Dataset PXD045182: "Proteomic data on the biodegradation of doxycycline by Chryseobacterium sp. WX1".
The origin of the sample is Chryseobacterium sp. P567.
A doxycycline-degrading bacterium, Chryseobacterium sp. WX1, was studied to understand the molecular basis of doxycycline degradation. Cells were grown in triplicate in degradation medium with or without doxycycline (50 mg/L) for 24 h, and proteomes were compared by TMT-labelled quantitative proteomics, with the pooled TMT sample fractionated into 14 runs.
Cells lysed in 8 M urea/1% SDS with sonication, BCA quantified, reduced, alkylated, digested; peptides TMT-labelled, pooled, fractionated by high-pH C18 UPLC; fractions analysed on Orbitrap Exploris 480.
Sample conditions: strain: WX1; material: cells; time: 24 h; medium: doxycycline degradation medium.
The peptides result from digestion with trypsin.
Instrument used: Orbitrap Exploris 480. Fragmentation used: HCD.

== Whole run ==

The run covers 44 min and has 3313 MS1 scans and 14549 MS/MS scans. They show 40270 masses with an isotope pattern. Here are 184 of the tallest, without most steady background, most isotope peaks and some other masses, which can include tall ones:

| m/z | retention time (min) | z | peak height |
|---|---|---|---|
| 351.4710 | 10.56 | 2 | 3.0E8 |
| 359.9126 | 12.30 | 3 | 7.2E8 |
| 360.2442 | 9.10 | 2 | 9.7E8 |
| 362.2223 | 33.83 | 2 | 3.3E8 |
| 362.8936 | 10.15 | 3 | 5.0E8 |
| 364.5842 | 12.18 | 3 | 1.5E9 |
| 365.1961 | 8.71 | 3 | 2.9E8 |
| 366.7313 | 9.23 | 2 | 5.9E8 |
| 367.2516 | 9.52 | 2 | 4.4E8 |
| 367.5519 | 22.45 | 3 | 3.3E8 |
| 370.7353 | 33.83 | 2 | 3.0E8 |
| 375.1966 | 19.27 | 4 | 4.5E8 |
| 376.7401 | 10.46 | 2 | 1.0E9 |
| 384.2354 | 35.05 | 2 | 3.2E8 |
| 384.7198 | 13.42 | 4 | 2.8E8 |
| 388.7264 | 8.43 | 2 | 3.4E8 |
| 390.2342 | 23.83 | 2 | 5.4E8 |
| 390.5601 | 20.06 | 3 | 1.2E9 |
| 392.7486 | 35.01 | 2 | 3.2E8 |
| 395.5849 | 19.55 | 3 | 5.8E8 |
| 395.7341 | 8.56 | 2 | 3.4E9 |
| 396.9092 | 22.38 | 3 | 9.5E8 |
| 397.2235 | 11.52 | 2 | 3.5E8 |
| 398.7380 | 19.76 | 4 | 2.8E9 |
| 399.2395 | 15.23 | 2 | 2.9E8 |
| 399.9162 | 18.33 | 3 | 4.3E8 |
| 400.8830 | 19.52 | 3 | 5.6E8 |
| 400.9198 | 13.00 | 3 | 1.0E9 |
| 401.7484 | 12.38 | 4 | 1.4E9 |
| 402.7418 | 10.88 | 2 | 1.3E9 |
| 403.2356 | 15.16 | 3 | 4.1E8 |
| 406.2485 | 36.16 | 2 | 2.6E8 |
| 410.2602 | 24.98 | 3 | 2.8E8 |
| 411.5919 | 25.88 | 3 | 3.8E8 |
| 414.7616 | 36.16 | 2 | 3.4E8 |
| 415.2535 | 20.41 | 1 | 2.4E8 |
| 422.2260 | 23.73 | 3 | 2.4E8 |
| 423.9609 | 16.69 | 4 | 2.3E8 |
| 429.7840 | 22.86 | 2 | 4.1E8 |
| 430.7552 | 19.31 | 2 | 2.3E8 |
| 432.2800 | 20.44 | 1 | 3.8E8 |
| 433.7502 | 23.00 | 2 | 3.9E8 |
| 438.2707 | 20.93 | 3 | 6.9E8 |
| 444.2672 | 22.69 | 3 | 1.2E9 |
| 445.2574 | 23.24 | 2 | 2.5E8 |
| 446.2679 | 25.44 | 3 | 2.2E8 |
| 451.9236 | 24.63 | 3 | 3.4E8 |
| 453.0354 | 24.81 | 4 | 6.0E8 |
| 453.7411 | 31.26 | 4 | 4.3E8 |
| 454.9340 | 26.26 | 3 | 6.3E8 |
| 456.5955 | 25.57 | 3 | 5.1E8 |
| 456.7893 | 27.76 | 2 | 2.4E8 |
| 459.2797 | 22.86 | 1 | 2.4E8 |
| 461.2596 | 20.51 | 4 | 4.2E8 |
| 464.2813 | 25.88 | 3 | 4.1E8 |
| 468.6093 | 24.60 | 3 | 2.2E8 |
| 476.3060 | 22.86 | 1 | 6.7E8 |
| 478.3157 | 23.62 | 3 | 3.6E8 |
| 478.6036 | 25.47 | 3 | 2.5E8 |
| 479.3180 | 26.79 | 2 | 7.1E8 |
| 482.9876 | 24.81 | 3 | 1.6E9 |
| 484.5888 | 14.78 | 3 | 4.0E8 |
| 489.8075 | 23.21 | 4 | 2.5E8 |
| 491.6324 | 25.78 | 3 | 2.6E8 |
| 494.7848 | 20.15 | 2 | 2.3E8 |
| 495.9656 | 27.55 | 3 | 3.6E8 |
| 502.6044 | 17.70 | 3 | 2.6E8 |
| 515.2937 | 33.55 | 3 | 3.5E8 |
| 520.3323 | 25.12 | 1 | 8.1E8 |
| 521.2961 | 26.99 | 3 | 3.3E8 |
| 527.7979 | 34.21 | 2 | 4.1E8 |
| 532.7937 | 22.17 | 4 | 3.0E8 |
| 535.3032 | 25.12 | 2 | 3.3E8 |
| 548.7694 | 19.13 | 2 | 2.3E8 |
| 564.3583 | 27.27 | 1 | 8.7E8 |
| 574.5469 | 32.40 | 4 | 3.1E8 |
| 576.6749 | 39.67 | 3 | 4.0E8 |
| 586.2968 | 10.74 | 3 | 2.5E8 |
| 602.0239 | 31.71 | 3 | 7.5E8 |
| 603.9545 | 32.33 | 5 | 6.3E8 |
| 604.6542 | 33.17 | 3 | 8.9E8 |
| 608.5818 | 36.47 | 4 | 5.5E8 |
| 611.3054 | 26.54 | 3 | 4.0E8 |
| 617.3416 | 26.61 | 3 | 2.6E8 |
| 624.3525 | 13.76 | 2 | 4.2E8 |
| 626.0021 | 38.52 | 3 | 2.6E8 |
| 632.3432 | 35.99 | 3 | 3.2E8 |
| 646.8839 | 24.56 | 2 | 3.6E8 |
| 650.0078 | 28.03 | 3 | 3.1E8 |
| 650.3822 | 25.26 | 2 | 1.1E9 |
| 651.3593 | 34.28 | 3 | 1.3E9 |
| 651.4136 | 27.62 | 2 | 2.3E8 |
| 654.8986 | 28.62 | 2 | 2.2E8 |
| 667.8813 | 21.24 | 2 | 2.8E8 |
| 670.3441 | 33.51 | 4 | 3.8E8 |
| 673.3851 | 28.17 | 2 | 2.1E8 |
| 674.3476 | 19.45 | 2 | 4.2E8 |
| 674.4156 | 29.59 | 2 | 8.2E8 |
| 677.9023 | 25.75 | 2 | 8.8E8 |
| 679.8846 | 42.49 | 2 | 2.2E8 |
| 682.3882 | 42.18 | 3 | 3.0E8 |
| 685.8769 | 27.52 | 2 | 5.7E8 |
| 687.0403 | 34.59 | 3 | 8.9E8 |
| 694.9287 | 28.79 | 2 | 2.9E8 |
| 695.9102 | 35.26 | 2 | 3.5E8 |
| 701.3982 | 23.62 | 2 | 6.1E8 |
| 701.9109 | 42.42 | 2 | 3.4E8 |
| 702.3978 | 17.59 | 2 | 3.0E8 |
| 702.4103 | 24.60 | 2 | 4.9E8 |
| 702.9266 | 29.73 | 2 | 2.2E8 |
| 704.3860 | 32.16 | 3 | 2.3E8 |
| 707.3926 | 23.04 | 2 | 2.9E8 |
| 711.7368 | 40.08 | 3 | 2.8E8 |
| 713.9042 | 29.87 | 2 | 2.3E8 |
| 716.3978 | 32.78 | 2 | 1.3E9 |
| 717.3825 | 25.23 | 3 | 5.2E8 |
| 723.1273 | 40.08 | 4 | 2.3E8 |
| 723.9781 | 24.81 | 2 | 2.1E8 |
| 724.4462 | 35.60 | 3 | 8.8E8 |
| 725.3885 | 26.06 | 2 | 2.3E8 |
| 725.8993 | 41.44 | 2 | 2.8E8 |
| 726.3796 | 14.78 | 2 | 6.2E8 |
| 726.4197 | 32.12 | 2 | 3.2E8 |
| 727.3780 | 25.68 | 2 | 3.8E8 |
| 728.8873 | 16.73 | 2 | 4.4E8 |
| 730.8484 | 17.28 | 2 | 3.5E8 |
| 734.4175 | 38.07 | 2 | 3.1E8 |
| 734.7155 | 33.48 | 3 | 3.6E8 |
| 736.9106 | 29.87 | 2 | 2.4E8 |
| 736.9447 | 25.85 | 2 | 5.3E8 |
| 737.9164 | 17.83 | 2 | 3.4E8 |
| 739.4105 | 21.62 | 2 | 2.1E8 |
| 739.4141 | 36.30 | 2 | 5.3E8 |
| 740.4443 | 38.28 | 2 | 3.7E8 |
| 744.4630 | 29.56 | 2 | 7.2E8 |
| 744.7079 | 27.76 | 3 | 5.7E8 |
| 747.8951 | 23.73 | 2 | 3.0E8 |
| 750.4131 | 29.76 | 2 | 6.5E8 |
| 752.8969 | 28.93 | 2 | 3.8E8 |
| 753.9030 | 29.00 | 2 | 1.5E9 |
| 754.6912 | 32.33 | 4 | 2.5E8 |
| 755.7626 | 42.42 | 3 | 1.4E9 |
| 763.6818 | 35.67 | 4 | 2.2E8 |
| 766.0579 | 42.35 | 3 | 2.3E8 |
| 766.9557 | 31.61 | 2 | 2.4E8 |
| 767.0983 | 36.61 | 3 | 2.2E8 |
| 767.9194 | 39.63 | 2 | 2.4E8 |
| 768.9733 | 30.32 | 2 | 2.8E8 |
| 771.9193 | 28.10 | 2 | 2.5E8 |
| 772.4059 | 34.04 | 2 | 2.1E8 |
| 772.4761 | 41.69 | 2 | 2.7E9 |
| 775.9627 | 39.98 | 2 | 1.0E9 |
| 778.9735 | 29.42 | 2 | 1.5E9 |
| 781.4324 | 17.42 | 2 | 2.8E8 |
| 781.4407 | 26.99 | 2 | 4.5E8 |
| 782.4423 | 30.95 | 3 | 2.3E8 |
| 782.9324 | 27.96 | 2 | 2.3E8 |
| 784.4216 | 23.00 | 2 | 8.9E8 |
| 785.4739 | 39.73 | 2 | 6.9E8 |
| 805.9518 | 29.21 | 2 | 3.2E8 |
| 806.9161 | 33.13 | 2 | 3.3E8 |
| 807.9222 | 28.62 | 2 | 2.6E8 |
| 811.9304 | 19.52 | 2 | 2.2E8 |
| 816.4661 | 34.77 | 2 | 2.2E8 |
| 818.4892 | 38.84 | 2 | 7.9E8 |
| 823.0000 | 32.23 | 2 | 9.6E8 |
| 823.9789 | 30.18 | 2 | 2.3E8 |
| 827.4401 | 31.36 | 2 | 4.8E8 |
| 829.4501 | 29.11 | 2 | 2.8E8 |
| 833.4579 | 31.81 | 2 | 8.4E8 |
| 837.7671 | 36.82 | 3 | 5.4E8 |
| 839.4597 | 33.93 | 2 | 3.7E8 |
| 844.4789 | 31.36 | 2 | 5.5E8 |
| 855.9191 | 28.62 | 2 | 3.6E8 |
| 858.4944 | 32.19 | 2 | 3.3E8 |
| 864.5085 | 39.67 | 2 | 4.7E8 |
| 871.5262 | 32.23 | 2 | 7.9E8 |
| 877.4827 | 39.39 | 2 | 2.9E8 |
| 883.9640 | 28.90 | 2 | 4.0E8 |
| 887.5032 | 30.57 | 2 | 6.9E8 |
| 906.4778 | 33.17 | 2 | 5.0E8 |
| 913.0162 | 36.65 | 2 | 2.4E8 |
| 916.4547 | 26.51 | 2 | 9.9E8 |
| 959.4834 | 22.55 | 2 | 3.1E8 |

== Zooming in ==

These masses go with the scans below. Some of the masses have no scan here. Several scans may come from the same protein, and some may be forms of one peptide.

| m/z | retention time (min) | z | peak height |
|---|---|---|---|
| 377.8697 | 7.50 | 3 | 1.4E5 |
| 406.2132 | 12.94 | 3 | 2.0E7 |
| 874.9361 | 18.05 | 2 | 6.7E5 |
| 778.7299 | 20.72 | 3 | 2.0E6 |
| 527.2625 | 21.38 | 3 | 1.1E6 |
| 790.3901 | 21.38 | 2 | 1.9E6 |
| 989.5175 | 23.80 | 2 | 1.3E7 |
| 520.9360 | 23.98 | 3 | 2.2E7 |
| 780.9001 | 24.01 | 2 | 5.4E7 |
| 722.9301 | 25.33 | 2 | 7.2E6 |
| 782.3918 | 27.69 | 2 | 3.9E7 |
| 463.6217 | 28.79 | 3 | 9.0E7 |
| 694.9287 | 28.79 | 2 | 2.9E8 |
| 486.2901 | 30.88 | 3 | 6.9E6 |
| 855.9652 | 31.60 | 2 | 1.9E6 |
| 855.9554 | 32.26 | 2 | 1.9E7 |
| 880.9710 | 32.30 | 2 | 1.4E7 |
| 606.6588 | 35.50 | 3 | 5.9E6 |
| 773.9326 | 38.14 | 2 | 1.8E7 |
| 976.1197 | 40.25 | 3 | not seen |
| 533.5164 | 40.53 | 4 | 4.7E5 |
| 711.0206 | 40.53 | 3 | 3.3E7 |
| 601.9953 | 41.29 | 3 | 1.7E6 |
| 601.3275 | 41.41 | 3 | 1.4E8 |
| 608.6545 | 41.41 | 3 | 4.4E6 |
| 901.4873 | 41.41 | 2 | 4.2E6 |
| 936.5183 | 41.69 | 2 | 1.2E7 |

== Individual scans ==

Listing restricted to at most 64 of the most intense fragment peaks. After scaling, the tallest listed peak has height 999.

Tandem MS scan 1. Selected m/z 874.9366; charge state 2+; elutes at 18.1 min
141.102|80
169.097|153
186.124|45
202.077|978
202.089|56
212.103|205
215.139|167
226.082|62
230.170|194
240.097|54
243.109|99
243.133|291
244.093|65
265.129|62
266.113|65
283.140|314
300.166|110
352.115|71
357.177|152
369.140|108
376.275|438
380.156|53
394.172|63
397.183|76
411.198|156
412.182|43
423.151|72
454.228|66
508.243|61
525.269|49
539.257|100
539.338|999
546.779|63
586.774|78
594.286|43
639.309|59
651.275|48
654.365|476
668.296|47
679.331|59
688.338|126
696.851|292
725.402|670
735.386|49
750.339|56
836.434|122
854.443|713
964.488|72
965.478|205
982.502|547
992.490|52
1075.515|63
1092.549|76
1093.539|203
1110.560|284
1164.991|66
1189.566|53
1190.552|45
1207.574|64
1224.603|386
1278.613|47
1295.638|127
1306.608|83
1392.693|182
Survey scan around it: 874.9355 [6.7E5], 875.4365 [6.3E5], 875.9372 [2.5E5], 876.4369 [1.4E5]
Match: LENPANQQEADYK(tmt) (0.99)
Explained peaks:
ion	m/z
y1	376.275
y2	539.338
y3	654.365
y4	725.402
y5	854.443
y6	982.502
y7	1110.560
y8	1224.603
y9	1295.638
y10	1392.693
y10++	696.851
b2	243.133
b3	357.177
b4	454.228
b5	525.269
b6	639.309
y5-H2O	836.434
y6-H2O	964.488
y6-NH3	965.478
y7-H2O	1092.549
y7-NH3	1093.539
y7-H2O++	546.779
y8-NH3	1207.574
y9-NH3	1278.613
y10-NH3++	688.338
b5-NH3	508.243
b7-NH3	750.339
a2	215.139
internal PA-CO	141.102
internal PA	169.097
internal NP	212.103
internal EN-H2O	226.082
internal NQ	243.109
internal EN	244.093
internal NPA	283.140
internal NPAN	397.183
internal PANQ	411.198
internal ENPA	412.182
internal PANQQ	539.257
internal PANQQE	668.296
intact tag	230.170

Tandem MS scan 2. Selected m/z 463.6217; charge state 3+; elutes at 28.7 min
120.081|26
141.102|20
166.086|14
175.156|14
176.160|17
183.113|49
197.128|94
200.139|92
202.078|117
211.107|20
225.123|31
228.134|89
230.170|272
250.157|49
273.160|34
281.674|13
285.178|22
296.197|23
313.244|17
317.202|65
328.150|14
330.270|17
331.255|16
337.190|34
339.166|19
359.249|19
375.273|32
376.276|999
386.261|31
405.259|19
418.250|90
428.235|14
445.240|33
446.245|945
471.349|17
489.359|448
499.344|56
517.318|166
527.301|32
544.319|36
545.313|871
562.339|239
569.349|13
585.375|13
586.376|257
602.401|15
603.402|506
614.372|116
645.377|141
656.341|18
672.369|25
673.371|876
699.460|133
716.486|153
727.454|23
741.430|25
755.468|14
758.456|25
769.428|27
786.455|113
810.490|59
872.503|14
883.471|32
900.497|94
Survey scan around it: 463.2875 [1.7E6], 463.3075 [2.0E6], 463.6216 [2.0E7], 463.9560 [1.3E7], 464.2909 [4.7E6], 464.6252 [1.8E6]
Match: (tmt)-SEVQLNIK(tmt) (0.99)
Explained peaks:
ion	m/z
y1	376.276
y2	489.359
y3	603.402
y4	716.486
b1	317.202
b2	446.245
b3	545.313
b4	673.371
b5	786.455
b6	900.497
y1-NH3	359.249
y2-H2O	471.349
y3-NH3	586.376
y4-NH3	699.460
b2-H2O	428.235
b3-H2O	527.301
b4-NH3	656.341
b5-NH3	769.428
b6-NH3	883.471
a2	418.250
a3	517.318
a4	645.377
a5	758.456
a6	872.503
internal VQ-CO	200.139
internal VQ	228.134
intact tag	230.170

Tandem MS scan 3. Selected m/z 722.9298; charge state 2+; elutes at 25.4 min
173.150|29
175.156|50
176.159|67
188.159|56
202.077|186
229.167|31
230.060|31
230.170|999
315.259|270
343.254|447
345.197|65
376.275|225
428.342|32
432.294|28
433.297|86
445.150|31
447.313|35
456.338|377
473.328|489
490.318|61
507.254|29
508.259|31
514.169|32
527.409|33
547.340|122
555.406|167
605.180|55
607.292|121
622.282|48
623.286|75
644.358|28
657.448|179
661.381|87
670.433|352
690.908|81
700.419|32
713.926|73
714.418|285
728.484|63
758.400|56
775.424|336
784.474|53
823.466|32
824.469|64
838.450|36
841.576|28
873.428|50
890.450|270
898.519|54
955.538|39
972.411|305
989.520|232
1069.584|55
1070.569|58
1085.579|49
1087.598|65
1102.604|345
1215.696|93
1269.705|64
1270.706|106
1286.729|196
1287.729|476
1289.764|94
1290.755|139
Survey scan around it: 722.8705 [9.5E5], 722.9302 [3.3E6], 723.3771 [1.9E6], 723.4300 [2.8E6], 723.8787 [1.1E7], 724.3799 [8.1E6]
Match: (tmt)-ILVDNNGNK(tmt) (0.99)
Explained peaks:
ion	m/z
y1	376.275
y2	490.318
y3	547.340
y4	661.381
y5	775.424
y6	890.450
y7	989.520
y8	1102.604
b1	343.254
b2	456.338
b3	555.406
b4	670.433
b5	784.474
b6	898.519
b7	955.538
b8	1069.584
y4-NH3	644.358
y5-NH3	758.400
y6-NH3	873.428
y8-NH3	1085.579
a1	315.259
a2	428.342
a3	527.409
prec-H2O++	713.926
prec-NH3++	714.418
intact tag	230.170

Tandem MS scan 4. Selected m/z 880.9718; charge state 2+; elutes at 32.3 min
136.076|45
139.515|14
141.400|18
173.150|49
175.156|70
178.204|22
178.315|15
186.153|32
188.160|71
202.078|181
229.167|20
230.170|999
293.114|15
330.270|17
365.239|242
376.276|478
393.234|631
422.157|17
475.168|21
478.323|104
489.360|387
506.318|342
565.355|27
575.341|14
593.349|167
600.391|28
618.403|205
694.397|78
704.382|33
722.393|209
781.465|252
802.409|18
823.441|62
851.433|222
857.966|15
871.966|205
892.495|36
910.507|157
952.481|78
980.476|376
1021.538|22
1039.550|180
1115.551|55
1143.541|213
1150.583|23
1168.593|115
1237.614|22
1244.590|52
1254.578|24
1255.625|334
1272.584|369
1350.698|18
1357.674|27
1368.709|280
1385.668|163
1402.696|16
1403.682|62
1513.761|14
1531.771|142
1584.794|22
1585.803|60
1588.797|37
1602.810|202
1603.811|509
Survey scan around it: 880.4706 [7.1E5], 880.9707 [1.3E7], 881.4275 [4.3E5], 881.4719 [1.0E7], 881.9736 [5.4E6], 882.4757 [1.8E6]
Match: (tmt)-YLSEEEYELK(tmt) (0.99)
Explained peaks:
ion	m/z
y1	376.276
y2	489.360
y3	618.403
y4	781.465
y5	910.507
y6	1039.550
y7	1168.593
y8	1255.625
y9	1368.709
b1	393.234
b2	506.318
b3	593.349
b4	722.393
b5	851.433
b6	980.476
b7	1143.541
b8	1272.584
b9	1385.668
y3-H2O	600.391
y5-H2O	892.495
y6-H2O	1021.538
y7-H2O	1150.583
y8-H2O	1237.614
y9-H2O	1350.698
b3-H2O	575.341
b4-H2O	704.382
b8-H2O	1254.578
a1	365.239
a2	478.323
a3	565.355
a4	694.397
a5	823.441
a6	952.481
a7	1115.551
a8	1244.590
a9	1357.674
prec-H2O++	871.966
internal EY	293.114
internal EEY	422.157
internal SEEE	475.168
Y immonium	136.076
intact tag	230.170

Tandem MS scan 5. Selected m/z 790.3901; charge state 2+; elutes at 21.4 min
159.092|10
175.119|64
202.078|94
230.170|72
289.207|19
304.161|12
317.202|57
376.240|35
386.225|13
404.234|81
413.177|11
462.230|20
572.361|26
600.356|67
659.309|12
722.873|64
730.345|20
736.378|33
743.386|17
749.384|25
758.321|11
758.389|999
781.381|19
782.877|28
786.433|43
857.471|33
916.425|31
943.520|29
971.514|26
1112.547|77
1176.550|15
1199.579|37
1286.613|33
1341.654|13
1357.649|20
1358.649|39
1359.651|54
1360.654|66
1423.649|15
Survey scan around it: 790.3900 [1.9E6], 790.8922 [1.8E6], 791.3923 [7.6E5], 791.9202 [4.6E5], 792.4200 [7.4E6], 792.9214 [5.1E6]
Match: (tmt)-SSPVWANM(ox)GTER (0.99)
Explained peaks:
ion	m/z
y1	175.119
y2	304.161
y4	462.230
y10	1176.550
b1	317.202
b2	404.234
b4	600.356
b5	786.433
b6	857.471
b7	971.514
y6-CH4SO	659.309
y7-CH4SO	730.345
y8-CH4SO	916.425
y10-CH4SO	1112.547
y11-CH4SO	1199.579
b2-H2O	386.225
b11-CH4SO	1341.654
a1	289.207
a2	376.240
a4	572.361
a7	943.520
prec-CH4SO++	758.389
prec-H2O++	781.381
W immonium	159.092
intact tag	230.170

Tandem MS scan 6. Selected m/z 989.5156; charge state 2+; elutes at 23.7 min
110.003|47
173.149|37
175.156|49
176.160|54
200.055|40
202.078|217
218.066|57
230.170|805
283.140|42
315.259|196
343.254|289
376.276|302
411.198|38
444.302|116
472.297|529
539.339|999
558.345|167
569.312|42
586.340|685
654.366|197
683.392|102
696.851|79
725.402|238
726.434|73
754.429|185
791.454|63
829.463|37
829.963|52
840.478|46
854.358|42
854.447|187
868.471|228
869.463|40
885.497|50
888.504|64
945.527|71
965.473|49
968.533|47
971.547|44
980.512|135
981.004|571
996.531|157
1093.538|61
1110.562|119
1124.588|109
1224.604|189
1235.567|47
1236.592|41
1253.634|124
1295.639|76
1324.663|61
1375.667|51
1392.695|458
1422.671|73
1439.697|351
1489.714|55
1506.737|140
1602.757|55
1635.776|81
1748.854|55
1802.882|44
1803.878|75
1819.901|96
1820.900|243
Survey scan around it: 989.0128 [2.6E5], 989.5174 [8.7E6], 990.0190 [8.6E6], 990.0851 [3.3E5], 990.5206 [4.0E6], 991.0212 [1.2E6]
Compared with scan 1, the neutral mass is about 229.16 Da heavier. The peaks in common include scan 1's y3, y4, y5, y7, y8, y9, y10 and y10++. Moved by the same mass: that scan's b2 to 472.297, b3 to 586.340, b4 to 683.392, b5 to 754.429, b6 to 868.471.
Match: (tmt)-LENPANQQEADYK(tmt) (0.99)
Explained peaks:
ion	m/z
y1	376.276
y2	539.339
y3	654.366
y4	725.402
y5	854.447
y7	1110.562
y8	1224.604
y9	1295.639
y10	1392.695
y10++	696.851
y11	1506.737
y12	1635.776
b1	343.254
b2	472.297
b3	586.340
b4	683.392
b5	754.429
b6	868.471
b7	996.531
b8	1124.588
b9	1253.634
b10	1324.663
b11	1439.697
b12	1602.757
y6-NH3	965.473
y7-NH3	1093.538
y10-NH3	1375.667
y11-NH3	1489.714
b3-NH3	569.312
b11-NH3	1422.671
a1	315.259
a2	444.302
a3	558.345
a5	726.434
a6	840.478
a7	968.533
prec-H2O++	980.512
prec-NH3++	981.004
internal NPA	283.140
internal PANQ	411.198
intact tag	230.170

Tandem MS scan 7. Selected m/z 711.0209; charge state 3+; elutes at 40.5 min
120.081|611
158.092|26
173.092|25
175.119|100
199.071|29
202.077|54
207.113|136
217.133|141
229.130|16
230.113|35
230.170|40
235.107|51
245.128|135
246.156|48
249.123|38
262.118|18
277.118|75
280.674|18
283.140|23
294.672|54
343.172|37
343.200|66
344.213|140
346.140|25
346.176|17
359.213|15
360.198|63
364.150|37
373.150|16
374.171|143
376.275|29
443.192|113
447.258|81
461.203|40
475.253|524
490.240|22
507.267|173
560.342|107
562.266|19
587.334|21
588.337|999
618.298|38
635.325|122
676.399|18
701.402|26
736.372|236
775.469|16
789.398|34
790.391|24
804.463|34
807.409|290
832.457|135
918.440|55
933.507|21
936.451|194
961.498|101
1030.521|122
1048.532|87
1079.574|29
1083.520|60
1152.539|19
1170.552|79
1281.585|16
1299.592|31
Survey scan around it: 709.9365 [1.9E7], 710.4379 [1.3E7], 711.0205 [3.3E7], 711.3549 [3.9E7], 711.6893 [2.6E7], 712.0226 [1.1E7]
Match: (tmt)-NMIPFESFEATQFNAR (0.99)
Explained peaks:
ion	m/z
y1	175.119
y2	246.156
y3	360.198
y4	507.267
y5	635.325
y6	736.372
y7	807.409
y8	936.451
y9	1083.520
y10	1170.552
y11	1299.592
b1	344.213
b2	475.253
b3	588.337
b5	832.457
b6	961.498
b7	1048.532
y1-NH3	158.092
y2-NH3	229.130
y3-NH3	343.172
y4-NH3	490.240
y5-NH3	618.298
y7-H2O	789.398
y8-H2O	918.440
y10-H2O	1152.539
y11-H2O	1281.585
b7-H2O	1030.521
a2	447.258
a3	560.342
a5	804.463
a6	933.507
internal AT	173.092
internal SF-CO	207.113
internal PF-CO	217.133
internal TQ	230.113
internal SF	235.107
internal PF	245.128
internal FE-CO	249.123
internal FN	262.118
internal FE	277.118
internal FES-H2O	346.140
internal FES	364.150
internal PFE	374.171
internal PFES	461.203
F immonium	120.081
intact tag	230.170

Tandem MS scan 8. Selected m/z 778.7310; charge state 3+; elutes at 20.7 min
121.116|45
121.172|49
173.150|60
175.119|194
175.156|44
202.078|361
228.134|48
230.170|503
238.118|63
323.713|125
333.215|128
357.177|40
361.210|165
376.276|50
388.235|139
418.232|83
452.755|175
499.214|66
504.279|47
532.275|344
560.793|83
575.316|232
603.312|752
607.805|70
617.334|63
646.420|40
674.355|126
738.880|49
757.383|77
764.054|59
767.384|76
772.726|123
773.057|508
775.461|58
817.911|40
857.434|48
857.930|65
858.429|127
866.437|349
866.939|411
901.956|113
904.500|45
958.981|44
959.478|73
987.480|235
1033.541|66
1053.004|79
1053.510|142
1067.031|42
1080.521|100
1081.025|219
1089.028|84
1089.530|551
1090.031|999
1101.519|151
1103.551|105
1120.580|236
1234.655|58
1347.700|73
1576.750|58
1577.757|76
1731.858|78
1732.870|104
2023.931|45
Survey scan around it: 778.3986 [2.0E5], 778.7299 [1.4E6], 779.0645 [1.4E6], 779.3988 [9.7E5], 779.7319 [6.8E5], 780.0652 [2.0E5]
Match: (tmt)-MGNAPGTENLSEEEK(tmt)NR (0.99)
Explained peaks:
ion	m/z
y1	175.119
y3	646.420
y3++	323.713
y4	775.461
y4++	388.235
y5	904.500
y5++	452.755
y6	1033.541
y7	1120.580
y7++	560.793
y8++	617.334
y9	1347.700
y9++	674.355
y10++	738.880
y12++	817.911
y13	1731.858
y13++	866.437
y14++	901.956
y15++	958.981
b1	361.210
b2	418.232
b3	532.275
b4	603.312
b6	757.383
b7	858.429
b8	987.480
b9	1101.519
y7-NH3	1103.551
y13-H2O++	857.434
y13-NH3++	857.930
a1	333.215
a3	504.279
a4	575.316
a8	959.478
prec-H2O+++	772.726
prec-NH3+++	773.057
internal NL	228.134
internal ENL	357.177
internal PGTEN	499.214
intact tag	230.170
y13++ isotope	866.939
y13 isotope	1732.870

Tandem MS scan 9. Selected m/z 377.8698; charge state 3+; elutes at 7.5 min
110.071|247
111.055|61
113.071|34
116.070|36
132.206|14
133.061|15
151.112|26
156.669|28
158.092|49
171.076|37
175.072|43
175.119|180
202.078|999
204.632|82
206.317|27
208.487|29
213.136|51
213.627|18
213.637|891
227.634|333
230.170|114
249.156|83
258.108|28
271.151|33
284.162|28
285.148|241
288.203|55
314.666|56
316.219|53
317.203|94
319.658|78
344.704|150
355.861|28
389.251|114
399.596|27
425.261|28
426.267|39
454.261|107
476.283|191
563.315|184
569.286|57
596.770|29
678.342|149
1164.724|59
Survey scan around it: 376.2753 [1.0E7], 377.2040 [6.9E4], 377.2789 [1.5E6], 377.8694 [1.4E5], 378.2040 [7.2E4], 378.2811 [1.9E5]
Match: (tmt)-SHDSSTLR (0.99)
Explained peaks:
ion	m/z
y1	175.119
y2	288.203
y3	389.251
y4	476.283
y5	563.315
y6	678.342
b1	317.203
b2	454.261
b2++	227.634
b3	569.286
b3++	285.148
y1-NH3	158.092
b4-H2O++	319.658
a2	426.267
internal SS	175.072
H immonium	110.071
intact tag	230.170

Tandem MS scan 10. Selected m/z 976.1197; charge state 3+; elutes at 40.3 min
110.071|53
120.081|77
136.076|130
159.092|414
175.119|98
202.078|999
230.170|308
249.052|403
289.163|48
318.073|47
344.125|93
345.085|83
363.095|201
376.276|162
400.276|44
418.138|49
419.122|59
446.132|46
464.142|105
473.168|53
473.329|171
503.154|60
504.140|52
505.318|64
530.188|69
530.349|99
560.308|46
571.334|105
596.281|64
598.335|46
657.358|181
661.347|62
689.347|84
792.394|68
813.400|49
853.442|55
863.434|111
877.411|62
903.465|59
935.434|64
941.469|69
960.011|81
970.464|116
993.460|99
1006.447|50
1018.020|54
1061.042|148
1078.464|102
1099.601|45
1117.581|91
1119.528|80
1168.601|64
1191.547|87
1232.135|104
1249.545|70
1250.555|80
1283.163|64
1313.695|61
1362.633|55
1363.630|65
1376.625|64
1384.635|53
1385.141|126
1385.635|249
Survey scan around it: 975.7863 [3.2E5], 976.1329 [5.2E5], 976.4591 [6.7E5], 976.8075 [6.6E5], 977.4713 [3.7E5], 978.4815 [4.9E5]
Match: (tmt)-M(ox)EEQNSNIWWLNEESEQMLNR picked at isotope +1 (0.85)
Explained peaks:
ion	m/z
y1	175.119
y2	289.163
y5	661.347
y7	877.411
y8	1006.447
y10	1249.545
y11	1362.633
b7	1078.464
b8	1191.547
W immonium	159.092
intact tag	230.170
y10 isotope	1250.555
y11 isotope	1363.630

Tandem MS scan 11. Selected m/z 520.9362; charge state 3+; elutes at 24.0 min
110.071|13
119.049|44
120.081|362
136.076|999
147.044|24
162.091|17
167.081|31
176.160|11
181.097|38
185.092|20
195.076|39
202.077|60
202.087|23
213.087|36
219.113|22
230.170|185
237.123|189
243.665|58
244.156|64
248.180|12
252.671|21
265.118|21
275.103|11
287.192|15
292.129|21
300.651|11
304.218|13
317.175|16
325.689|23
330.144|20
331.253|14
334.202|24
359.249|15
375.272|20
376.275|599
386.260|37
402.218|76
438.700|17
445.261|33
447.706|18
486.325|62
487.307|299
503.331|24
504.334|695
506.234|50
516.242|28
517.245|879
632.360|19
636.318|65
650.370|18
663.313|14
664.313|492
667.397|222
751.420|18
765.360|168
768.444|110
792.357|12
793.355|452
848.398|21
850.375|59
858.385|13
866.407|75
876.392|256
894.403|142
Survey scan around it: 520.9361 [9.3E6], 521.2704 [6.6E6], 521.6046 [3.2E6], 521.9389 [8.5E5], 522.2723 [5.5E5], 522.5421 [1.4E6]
Match: (tmt)-GDDFETYQK(tmt) (0.99)
Explained peaks:
ion	m/z
y1	376.275
y2	504.334
y2++	252.671
y3	667.397
y3++	334.202
y4	768.444
b1	287.192
b2	402.218
b3	517.245
b4	664.313
b5	793.355
b6	894.403
y1-NH3	359.249
y2-H2O	486.325
y2-NH3	487.307
y2-NH3++	244.156
y3-NH3	650.370
y3-NH3++	325.689
y4-NH3	751.420
b6-H2O	876.392
a4	636.318
a5	765.360
a6	866.407
internal TY-CO	237.123
internal TY	265.118
internal YQ	292.129
F immonium	120.081
Y immonium	136.076
intact tag	230.170

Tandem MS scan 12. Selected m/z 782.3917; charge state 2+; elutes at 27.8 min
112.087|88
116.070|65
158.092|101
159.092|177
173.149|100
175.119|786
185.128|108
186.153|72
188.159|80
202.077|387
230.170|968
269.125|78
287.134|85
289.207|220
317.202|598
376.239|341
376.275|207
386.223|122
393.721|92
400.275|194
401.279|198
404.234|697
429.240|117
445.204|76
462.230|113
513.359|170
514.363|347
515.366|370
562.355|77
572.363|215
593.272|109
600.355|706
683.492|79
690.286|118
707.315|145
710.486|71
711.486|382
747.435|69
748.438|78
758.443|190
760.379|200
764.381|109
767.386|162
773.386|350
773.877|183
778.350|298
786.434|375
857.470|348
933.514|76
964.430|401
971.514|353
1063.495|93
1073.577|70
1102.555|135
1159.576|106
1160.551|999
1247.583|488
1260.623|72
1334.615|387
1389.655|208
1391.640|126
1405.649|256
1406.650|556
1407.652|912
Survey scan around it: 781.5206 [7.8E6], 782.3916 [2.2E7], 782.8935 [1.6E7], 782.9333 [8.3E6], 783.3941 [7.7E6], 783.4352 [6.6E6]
Compared with scan 5, this peptide measures about 16.00 Da lighter. Shared peaks include that scan's b1, b2, b4, b5, b6, b7, y1 and y4. Moved by the same mass: that scan's y10 to 1160.551.
Match: (tmt)-SSPVWANMGTER (0.99)
Explained peaks:
ion	m/z
y1	175.119
y4	462.230
y5	593.272
y6	707.315
y7	778.350
y8	964.430
y9	1063.495
y10	1160.551
y11	1247.583
b1	317.202
b2	404.234
b4	600.355
b5	786.434
b6	857.470
b7	971.514
b8	1102.555
b9	1159.576
b10	1260.623
b11	1389.655
y1-NH3	158.092
y2-NH3	287.134
y4-NH3	445.204
y6-NH3	690.286
b2-H2O	386.223
a1	289.207
a2	376.239
a4	572.363
a5	758.443
prec-H2O++	773.386
prec-NH3++	773.877
R-NH3 immonium	112.087
W immonium	159.092
intact tag	230.170

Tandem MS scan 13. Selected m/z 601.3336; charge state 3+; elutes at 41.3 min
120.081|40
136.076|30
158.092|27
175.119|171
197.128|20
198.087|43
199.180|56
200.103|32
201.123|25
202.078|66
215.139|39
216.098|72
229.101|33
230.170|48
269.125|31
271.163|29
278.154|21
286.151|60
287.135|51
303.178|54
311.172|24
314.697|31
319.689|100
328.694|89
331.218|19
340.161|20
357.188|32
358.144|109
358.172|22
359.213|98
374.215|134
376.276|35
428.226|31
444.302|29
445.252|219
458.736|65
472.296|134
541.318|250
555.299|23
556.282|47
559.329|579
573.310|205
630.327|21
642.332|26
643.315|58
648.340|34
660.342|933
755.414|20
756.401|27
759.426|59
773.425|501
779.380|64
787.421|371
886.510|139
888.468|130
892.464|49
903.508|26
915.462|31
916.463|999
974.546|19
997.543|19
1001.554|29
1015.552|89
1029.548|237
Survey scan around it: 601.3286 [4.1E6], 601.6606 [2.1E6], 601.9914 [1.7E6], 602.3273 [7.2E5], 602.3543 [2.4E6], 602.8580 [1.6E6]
Match: (tmt)-EISPMEIISQAAQR (0.90)
Explained peaks:
ion	m/z
y1	175.119
y2	303.178
y3	374.215
y4	445.252
y5	573.310
y6	660.342
y7	773.425
y8	886.510
y9	1015.552
b1	359.213
b2	472.296
b3	559.329
b5	787.421
b6	916.463
b7	1029.548
y1-NH3	158.092
y2-NH3	286.151
y3-NH3	357.188
y4-NH3	428.226
y5-NH3	556.282
y6-H2O	642.332
y6-NH3	643.315
y7-H2O	755.414
y7-NH3	756.401
y9-H2O	997.543
b3-H2O	541.318
a1	331.218
a2	444.302
a5	759.426
a6	888.468
a7	1001.554
internal SQ-H2O	198.087
internal QA	200.103
internal IS	201.123
internal SQ	216.098
internal PM	229.101
internal SQA-H2O	269.125
internal SQA	287.135
internal PME	358.144
internal SQAA	358.172
intact tag	230.170

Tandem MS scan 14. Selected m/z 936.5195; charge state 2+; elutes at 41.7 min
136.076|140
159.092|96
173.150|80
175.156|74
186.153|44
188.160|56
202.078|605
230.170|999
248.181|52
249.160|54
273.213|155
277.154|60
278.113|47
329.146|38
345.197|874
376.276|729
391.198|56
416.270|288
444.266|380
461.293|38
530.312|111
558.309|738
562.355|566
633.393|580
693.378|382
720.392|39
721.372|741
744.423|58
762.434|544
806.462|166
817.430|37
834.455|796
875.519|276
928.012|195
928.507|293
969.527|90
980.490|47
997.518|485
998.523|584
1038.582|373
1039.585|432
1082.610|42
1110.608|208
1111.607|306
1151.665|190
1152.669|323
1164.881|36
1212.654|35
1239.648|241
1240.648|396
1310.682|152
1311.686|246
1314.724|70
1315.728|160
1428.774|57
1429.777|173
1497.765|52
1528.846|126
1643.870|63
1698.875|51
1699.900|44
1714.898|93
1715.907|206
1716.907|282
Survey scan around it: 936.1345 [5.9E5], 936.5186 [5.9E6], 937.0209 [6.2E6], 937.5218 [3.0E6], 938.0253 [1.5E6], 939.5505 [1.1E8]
Match: (tmt)-DVNYLYIEAWK(tmt) (0.99)
Explained peaks:
ion	m/z
y1	376.276
y2	562.355
y3	633.393
y4	762.434
y5	875.519
y6	1038.582
y7	1151.665
y8	1314.724
y9	1428.774
b1	345.197
b2	444.266
b3	558.309
b4	721.372
b5	834.455
b6	997.518
b7	1110.608
b8	1239.648
b9	1310.682
y4-H2O	744.423
b5-NH3	817.430
b6-NH3	980.490
a2	416.270
a3	530.312
a4	693.378
a5	806.462
a6	969.527
a7	1082.610
prec-NH3++	928.012
internal YL-CO	249.160
internal YL	277.154
internal NY	278.113
internal NYL	391.198
Y immonium	136.076
W immonium	159.092
intact tag	230.170
prec-NH3++ isotope	928.507
b6 isotope	998.523
y6 isotope	1039.585

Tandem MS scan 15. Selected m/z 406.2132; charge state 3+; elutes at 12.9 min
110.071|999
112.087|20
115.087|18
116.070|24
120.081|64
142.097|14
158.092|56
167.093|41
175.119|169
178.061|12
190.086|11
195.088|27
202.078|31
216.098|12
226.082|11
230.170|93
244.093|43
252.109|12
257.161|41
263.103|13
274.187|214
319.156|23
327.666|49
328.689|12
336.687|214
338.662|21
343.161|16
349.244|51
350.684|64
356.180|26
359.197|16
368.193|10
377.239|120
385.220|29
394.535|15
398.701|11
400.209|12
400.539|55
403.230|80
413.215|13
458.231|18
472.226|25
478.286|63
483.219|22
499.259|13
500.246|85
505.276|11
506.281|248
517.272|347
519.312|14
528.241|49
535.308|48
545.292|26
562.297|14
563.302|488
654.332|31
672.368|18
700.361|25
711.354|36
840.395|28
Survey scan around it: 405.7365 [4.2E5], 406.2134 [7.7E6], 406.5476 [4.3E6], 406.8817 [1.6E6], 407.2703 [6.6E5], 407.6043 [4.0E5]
Match: (tmt)-FEGHNEVR (0.99)
Explained peaks:
ion	m/z
y1	175.119
y2	274.187
y3	403.230
y4	517.272
y5	654.332
y5++	327.666
y6	711.354
y6++	356.180
y7	840.395
b1	377.239
b2	506.281
b3	563.302
b4	700.361
b4++	350.684
b6++	472.226
y1-NH3	158.092
y2-NH3	257.161
y3-H2O	385.220
y4-H2O	499.259
y4-NH3	500.246
y5-NH3++	319.156
b3-H2O	545.292
b5-H2O++	398.701
a1	349.244
a2	478.286
a3	535.308
a4	672.368
prec-H2O+++	400.209
prec-NH3+++	400.539
internal GH-CO	167.093
internal GH	195.088
internal NE-CO	216.098
internal NE-H2O	226.082
internal NE	244.093
internal HN	252.109
internal NEV	343.161
H immonium	110.071
R-NH3 immonium	112.087
F immonium	120.081
intact tag	230.170

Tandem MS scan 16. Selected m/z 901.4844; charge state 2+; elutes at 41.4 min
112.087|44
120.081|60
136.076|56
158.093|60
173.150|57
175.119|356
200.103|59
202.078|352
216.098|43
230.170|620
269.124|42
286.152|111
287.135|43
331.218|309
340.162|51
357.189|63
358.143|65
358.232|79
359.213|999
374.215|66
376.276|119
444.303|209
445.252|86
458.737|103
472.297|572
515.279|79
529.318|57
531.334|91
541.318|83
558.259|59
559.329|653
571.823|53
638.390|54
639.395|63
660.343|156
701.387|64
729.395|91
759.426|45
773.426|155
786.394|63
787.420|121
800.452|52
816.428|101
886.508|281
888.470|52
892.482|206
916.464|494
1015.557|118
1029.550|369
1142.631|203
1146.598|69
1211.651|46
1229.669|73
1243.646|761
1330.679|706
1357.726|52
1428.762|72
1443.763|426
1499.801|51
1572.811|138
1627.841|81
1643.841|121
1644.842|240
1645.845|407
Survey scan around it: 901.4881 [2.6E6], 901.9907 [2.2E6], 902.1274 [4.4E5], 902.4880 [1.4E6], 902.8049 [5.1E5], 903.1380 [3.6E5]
Same neutral mass as scan 13, at another charge and at about the same time. Recurring here: that scan's b7, y1, y3, y4, y6, y7, y8 and y9.
Match: (tmt)-EISPMEIISQAAQR (0.99)
Explained peaks:
ion	m/z
y1	175.119
y3	374.215
y4	445.252
y6	660.343
y7	773.426
y8	886.508
y9	1015.557
y10	1146.598
y11	1243.646
y12	1330.679
y13	1443.763
b1	359.213
b2	472.297
b3	559.329
b5	787.420
b6	916.464
b7	1029.550
b8	1142.631
b9	1229.669
b10	1357.726
b11	1428.762
b12	1499.801
y1-NH3	158.093
y2-NH3	286.152
y3-NH3	357.189
b3-H2O	541.318
b9-H2O	1211.651
a1	331.218
a2	444.303
a3	531.334
a5	759.426
a6	888.470
prec-H2O++	892.482
internal QA	200.103
internal SQ	216.098
internal SQA-H2O	269.124
internal SQA	287.135
internal PME	358.143
R-NH3 immonium	112.087
intact tag	230.170

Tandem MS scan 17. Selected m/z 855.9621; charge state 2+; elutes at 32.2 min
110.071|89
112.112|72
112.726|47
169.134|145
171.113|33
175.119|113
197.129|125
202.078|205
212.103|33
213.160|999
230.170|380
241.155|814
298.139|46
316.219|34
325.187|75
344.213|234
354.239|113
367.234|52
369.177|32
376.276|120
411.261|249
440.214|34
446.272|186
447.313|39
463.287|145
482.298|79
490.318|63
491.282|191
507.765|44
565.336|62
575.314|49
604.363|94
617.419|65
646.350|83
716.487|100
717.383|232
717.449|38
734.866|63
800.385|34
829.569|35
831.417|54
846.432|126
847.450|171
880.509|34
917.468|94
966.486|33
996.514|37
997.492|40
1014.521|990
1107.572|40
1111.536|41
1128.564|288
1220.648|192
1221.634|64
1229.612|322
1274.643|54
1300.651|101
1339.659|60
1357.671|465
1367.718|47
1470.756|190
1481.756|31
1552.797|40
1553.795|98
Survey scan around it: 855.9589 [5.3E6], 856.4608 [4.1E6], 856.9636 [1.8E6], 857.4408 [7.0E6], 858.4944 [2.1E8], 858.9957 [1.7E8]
Match: (tmt)-NFPENYLNNK(tmt) (0.99)
Explained peaks:
ion	m/z
y1	376.276
y2	490.318
y3	604.363
y4	717.449
y5	880.509
y8	1220.648
y9	1367.718
b1	344.213
b2	491.282
b4	717.383
b5	831.417
b7	1107.572
a1	316.219
a2	463.287
prec-NH3++	847.450
intact tag	230.170

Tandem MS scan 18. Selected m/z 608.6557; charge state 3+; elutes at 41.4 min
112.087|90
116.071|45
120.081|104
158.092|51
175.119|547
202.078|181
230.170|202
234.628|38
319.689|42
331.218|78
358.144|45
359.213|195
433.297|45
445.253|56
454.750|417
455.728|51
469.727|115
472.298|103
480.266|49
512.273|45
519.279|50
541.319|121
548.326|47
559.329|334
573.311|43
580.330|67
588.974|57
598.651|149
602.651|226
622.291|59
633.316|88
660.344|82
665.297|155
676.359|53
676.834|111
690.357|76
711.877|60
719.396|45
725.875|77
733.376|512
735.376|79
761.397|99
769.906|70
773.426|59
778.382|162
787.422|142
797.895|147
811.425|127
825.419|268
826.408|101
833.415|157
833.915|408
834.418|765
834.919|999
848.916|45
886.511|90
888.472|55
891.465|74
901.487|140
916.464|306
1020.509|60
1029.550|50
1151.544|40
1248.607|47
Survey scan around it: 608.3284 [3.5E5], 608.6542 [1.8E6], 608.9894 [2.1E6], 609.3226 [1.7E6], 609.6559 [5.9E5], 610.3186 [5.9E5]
Relative to scan 13, the neutral mass is about 21.97 Da heavier. Shared peaks include that scan's b3, b5, y1, y4, y5, y6, y7 and y8.
Match: (tmt)-EISPMEIISQAAQR, carrying a sodium ion in place of a proton (+21.982 Da) at an undetermined site (0.90)
Explained peaks:
ion	m/z
y1	175.119
y4	445.253
y5	573.311
y6	660.344
y7	773.426
y8	886.511
y11++	633.316
y12++	676.834
y13++	733.376
b1	359.213
b2	472.298
b3	559.329
b5	787.422
y1-NH3	158.092
y9-NH3	1020.509
y10-NH3	1151.544
y11-NH3	1248.607
b3-H2O	541.319
a1	331.218
prec-H2O+++	602.651
R-NH3 immonium	112.087
intact tag	230.170

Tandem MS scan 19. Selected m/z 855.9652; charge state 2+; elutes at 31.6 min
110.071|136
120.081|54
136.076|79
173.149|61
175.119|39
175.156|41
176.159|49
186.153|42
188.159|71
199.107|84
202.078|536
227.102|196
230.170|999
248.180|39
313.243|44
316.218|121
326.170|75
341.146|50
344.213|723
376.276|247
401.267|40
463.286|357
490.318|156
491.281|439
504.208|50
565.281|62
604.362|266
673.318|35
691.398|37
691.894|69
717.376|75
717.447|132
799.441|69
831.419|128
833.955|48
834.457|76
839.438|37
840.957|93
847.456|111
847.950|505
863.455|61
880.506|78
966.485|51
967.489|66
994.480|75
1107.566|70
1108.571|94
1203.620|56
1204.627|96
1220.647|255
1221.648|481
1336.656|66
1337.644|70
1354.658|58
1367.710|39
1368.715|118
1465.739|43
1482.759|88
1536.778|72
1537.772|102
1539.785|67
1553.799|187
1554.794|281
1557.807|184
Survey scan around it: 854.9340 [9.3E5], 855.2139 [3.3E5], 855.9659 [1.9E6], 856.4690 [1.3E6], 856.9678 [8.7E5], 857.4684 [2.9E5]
The same precursor as scan 17. Recurring here: scan 17's b7, y1, y2, y3, y4, y5, y8 and y9.
Match: (tmt)-NFPENYLNNK(tmt) (0.99)
Explained peaks:
ion	m/z
y1	376.276
y2	490.318
y3	604.362
y4	717.447
y5	880.506
y8	1220.647
y9	1367.710
b1	344.213
b2	491.281
b4	717.376
b5	831.419
b6	994.480
b7	1107.566
a1	316.218
a2	463.286
a6	966.485
prec-NH3++	847.456
internal PEN	341.146
internal PENY	504.208
F immonium	120.081
Y immonium	136.076
intact tag	230.170
b7 isotope	1108.571

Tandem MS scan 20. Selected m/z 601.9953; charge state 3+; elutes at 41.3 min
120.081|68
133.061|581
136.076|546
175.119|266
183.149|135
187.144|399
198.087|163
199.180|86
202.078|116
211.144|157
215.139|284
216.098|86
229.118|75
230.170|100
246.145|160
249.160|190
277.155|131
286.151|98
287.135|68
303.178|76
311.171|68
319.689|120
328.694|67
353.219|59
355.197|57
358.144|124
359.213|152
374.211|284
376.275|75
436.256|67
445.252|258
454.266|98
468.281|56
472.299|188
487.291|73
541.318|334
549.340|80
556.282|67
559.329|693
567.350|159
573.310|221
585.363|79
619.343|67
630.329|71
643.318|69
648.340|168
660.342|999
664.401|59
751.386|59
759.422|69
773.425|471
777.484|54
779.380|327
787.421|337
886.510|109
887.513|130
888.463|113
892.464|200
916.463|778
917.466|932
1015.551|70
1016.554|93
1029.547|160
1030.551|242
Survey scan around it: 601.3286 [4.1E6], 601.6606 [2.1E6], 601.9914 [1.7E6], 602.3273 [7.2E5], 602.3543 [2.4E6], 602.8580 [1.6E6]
Match: (tmt)-EISPMEIISQAAQR picked at isotope +2 (0.99)
Explained peaks:
ion	m/z
y1	175.119
y2	303.178
y3	374.211
y4	445.252
y5	573.310
y6	660.342
y7	773.425
y8	886.510
y9	1015.551
b1	359.213
b2	472.299
b3	559.329
b5	787.421
b6	916.463
b7	1029.547
y2-NH3	286.151
y5-NH3	556.282
y6-NH3	643.318
b3-H2O	541.318
a5	759.422
internal SQ-H2O	198.087
internal SQ	216.098
internal SQA	287.135
internal PME	358.144
intact tag	230.170
y8 isotope	887.513
b6 isotope	917.466
y9 isotope	1016.554
b7 isotope	1030.551

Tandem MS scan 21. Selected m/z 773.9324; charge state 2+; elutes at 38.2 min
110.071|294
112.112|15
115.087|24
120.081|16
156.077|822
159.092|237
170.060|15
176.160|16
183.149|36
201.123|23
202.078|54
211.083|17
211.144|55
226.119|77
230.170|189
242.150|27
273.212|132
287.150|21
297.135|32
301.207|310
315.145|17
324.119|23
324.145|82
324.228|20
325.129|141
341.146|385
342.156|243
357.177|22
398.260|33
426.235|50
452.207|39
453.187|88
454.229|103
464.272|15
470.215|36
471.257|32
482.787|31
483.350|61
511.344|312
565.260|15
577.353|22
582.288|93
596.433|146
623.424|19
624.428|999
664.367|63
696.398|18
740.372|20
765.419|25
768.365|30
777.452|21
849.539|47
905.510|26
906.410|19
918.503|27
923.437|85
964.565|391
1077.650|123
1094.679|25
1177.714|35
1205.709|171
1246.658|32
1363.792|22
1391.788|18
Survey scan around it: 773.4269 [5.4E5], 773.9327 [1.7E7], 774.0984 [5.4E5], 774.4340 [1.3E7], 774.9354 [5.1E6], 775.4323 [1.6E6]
Match: (tmt)-APLLPQDIQWH (0.99)
Explained peaks:
ion	m/z
y1	156.077
y2	342.156
y3	470.215
y7	923.437
y10	1246.658
b1	301.207
b2	398.260
b3	511.344
b4	624.428
b6	849.539
b7	964.565
b8	1077.650
b9	1205.709
b10	1391.788
y2-H2O	324.145
y3-H2O	452.207
y3-NH3	453.187
y7-NH3	906.410
a1	273.212
a3	483.350
a4	596.433
a9	1177.714
a10	1363.792
prec-NH3++	765.419
internal PL-CO	183.149
internal PL	211.144
internal PQ	226.119
internal IQ	242.150
internal QW-CO	287.150
internal QW	315.145
internal PLL	324.228
internal PQD	341.146
internal QDI	357.177
internal LPQD	454.229
internal PQDIQ	582.288
internal PLLPQD	664.367
internal PQDIQW	768.365
H immonium	110.071
W immonium	159.092
intact tag	230.170

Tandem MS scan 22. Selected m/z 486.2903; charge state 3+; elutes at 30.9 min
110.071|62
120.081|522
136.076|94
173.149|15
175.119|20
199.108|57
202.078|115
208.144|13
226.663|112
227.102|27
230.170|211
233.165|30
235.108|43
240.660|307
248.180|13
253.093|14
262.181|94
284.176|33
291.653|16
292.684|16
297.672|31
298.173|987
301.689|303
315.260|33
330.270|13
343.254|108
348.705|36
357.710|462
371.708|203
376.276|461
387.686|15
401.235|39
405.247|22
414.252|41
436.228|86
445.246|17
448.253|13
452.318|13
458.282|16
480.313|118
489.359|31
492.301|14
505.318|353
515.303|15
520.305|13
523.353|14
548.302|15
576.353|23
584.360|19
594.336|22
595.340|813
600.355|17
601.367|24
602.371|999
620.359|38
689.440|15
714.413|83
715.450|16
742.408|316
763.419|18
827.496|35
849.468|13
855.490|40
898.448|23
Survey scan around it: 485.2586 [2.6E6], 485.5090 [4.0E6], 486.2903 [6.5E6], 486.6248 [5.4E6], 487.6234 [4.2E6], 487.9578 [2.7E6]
Match: (tmt)-LHDFIPEK(tmt) (0.99)
Explained peaks:
ion	m/z
y1	376.276
y2	505.318
y3	602.371
y3++	301.689
y4	715.450
b1	343.254
b2	480.313
b2++	240.660
b3	595.340
b3++	298.173
b4	742.408
b4++	371.708
b5	855.490
y3-H2O	584.360
y3-H2O++	292.684
a1	315.260
a2	452.318
a4	714.413
a5	827.496
internal PE-CO	199.108
internal PE	227.102
internal HD	253.093
H immonium	110.071
F immonium	120.081
intact tag	230.170

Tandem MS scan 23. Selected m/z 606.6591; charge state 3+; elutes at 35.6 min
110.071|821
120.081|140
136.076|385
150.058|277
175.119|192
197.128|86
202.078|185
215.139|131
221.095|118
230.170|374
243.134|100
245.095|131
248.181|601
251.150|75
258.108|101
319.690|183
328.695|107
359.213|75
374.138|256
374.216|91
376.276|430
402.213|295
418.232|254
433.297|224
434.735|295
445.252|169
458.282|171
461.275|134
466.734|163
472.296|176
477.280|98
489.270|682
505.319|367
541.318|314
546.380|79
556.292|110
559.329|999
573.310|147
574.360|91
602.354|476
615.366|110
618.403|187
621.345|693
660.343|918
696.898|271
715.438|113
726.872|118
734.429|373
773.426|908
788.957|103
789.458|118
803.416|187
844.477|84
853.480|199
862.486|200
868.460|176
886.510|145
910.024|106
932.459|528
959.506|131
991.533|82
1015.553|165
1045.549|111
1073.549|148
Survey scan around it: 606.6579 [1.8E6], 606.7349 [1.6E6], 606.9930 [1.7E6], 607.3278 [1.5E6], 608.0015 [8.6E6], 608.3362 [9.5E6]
Compared with scan 13, this peptide measures about 15.98 Da heavier. The peaks in common include scan 13's y1, y3, y4, y5, y6, y7, y8 and y9. Shifted by that mass: that scan's b5 to 803.416, b6 to 932.459.
Match: (tmt)-EISPM(ox)EIISQAAQR (0.99)
Explained peaks:
ion	m/z
y1	175.119
y3	374.216
y4	445.252
y5	573.310
y6	660.343
y7	773.426
y8	886.510
y9	1015.553
b1	359.213
b2	472.296
b3	559.329
b5	803.416
b6	932.459
b7	1045.549
b3-H2O	541.318
b6-CH4SO	868.460
internal PM(ox)E	374.138
intact tag	230.170

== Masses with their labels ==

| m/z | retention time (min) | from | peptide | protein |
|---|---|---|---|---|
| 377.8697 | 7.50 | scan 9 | (tmt)-SHDSSTLR | 4-alpha-glucanotransferase (A0A411DSE1) |
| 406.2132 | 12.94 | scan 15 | (tmt)-FEGHNEVR | Thioredoxin family protein (A0A411DKH4) |
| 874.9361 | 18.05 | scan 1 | LENPANQQEADYK(tmt) | a variant or close relative of Thioredoxin family protein (A0A411DKH4) |
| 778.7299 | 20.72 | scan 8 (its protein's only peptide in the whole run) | (tmt)-MGNAPGTENLSEEEK(tmt)NR | VOC family protein (A0AAD1DUQ7) (rests on one peptide) |
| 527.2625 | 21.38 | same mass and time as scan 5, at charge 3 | (tmt)-SSPVWANM(ox)GTER | Ribonucleoside-diphosphate reductase subunit alpha (A0A411DJS0) |
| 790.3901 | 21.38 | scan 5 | (tmt)-SSPVWANM(ox)GTER | Ribonucleoside-diphosphate reductase subunit alpha (A0A411DJS0) |
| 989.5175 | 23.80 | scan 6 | (tmt)-LENPANQQEADYK(tmt) | a variant or close relative of Thioredoxin family protein (A0A411DKH4) |
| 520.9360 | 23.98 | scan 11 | (tmt)-GDDFETYQK(tmt) | Prevent-host-death protein (A0A411DHI6) |
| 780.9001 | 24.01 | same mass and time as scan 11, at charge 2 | (tmt)-GDDFETYQK(tmt) | Prevent-host-death protein (A0A411DHI6) |
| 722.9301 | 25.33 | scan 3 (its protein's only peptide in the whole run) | (tmt)-ILVDNNGNK(tmt) | SbsA Ig-like domain-containing protein (A0A411DNW9) (rests on one peptide) |
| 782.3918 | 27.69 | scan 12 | (tmt)-SSPVWANMGTER | Ribonucleoside-diphosphate reductase subunit alpha (A0A411DJS0) |
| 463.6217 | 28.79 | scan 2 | (tmt)-SEVQLNIK(tmt) | rpsM |
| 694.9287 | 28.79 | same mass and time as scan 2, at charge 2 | (tmt)-SEVQLNIK(tmt) | rpsM |
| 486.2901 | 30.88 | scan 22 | (tmt)-LHDFIPEK(tmt) | 4-alpha-glucanotransferase (A0A411DSE1) |
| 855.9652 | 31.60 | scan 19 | (tmt)-NFPENYLNNK(tmt) | 4-alpha-glucanotransferase (A0A411DSE1) |
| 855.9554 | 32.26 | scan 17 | (tmt)-NFPENYLNNK(tmt) | 4-alpha-glucanotransferase (A0A411DSE1) |
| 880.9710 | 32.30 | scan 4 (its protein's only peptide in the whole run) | (tmt)-YLSEEEYELK(tmt) | Multidrug transporter (A0A0N1KTN5) (rests on one peptide) |
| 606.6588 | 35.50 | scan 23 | (tmt)-EISPM(ox)EIISQAAQR | Ribonucleoside-diphosphate reductase subunit alpha (A0A411DJS0) |
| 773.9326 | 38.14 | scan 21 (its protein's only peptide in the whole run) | (tmt)-APLLPQDIQWH | Pyridoxal phosphate homeostasis protein (A0A411DT85) (rests on one peptide) |
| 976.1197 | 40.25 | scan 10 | (tmt)-M(ox)EEQNSNIWWLNEESEQMLNR picked at isotope +1 | Ribonucleoside-diphosphate reductase subunit alpha (A0A411DJS0) |
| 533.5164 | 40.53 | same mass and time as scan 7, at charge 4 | (tmt)-NMIPFESFEATQFNAR | Ribonucleoside-diphosphate reductase subunit alpha (A0A411DJS0) |
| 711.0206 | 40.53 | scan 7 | (tmt)-NMIPFESFEATQFNAR | Ribonucleoside-diphosphate reductase subunit alpha (A0A411DJS0) |
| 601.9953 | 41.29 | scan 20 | (tmt)-EISPMEIISQAAQR picked at isotope +2 | Ribonucleoside-diphosphate reductase subunit alpha (A0A411DJS0) |
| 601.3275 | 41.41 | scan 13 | (tmt)-EISPMEIISQAAQR | Ribonucleoside-diphosphate reductase subunit alpha (A0A411DJS0) |
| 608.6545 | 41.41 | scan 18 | (tmt)-EISPMEIISQAAQR with a sodium ion in place of a proton (+21.982 Da) (unlocalised) | Ribonucleoside-diphosphate reductase subunit alpha (A0A411DJS0) |
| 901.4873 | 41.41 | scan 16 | (tmt)-EISPMEIISQAAQR | Ribonucleoside-diphosphate reductase subunit alpha (A0A411DJS0) |
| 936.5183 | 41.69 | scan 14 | (tmt)-DVNYLYIEAWK(tmt) | Ribonucleoside-diphosphate reductase subunit alpha (A0A411DJS0) |

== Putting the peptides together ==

- Scans 1, 6 and 15: 2 peptides of Thioredoxin family protein (EU348_06585, A0A411DKH4, Chryseobacterium indologenes) or of its close relatives.
- Scans 5, 7, 10, 12, 13, 14, 16, 18, 20 and 23: 5 peptides of Ribonucleoside-diphosphate reductase subunit alpha (EU348_05175, A0A411DJS0, Chryseobacterium indologenes). These scans cover residues 1-21, 66-77, 338-353, 477-490 and 512-522 of its 552 residues.
- Scans 9, 17, 19 and 22: 3 peptides of 4-alpha-glucanotransferase (EU348_19770, A0A411DSE1, Chryseobacterium indologenes). These scans cover residues 94-103, 109-116 and 763-770 of its 883 residues.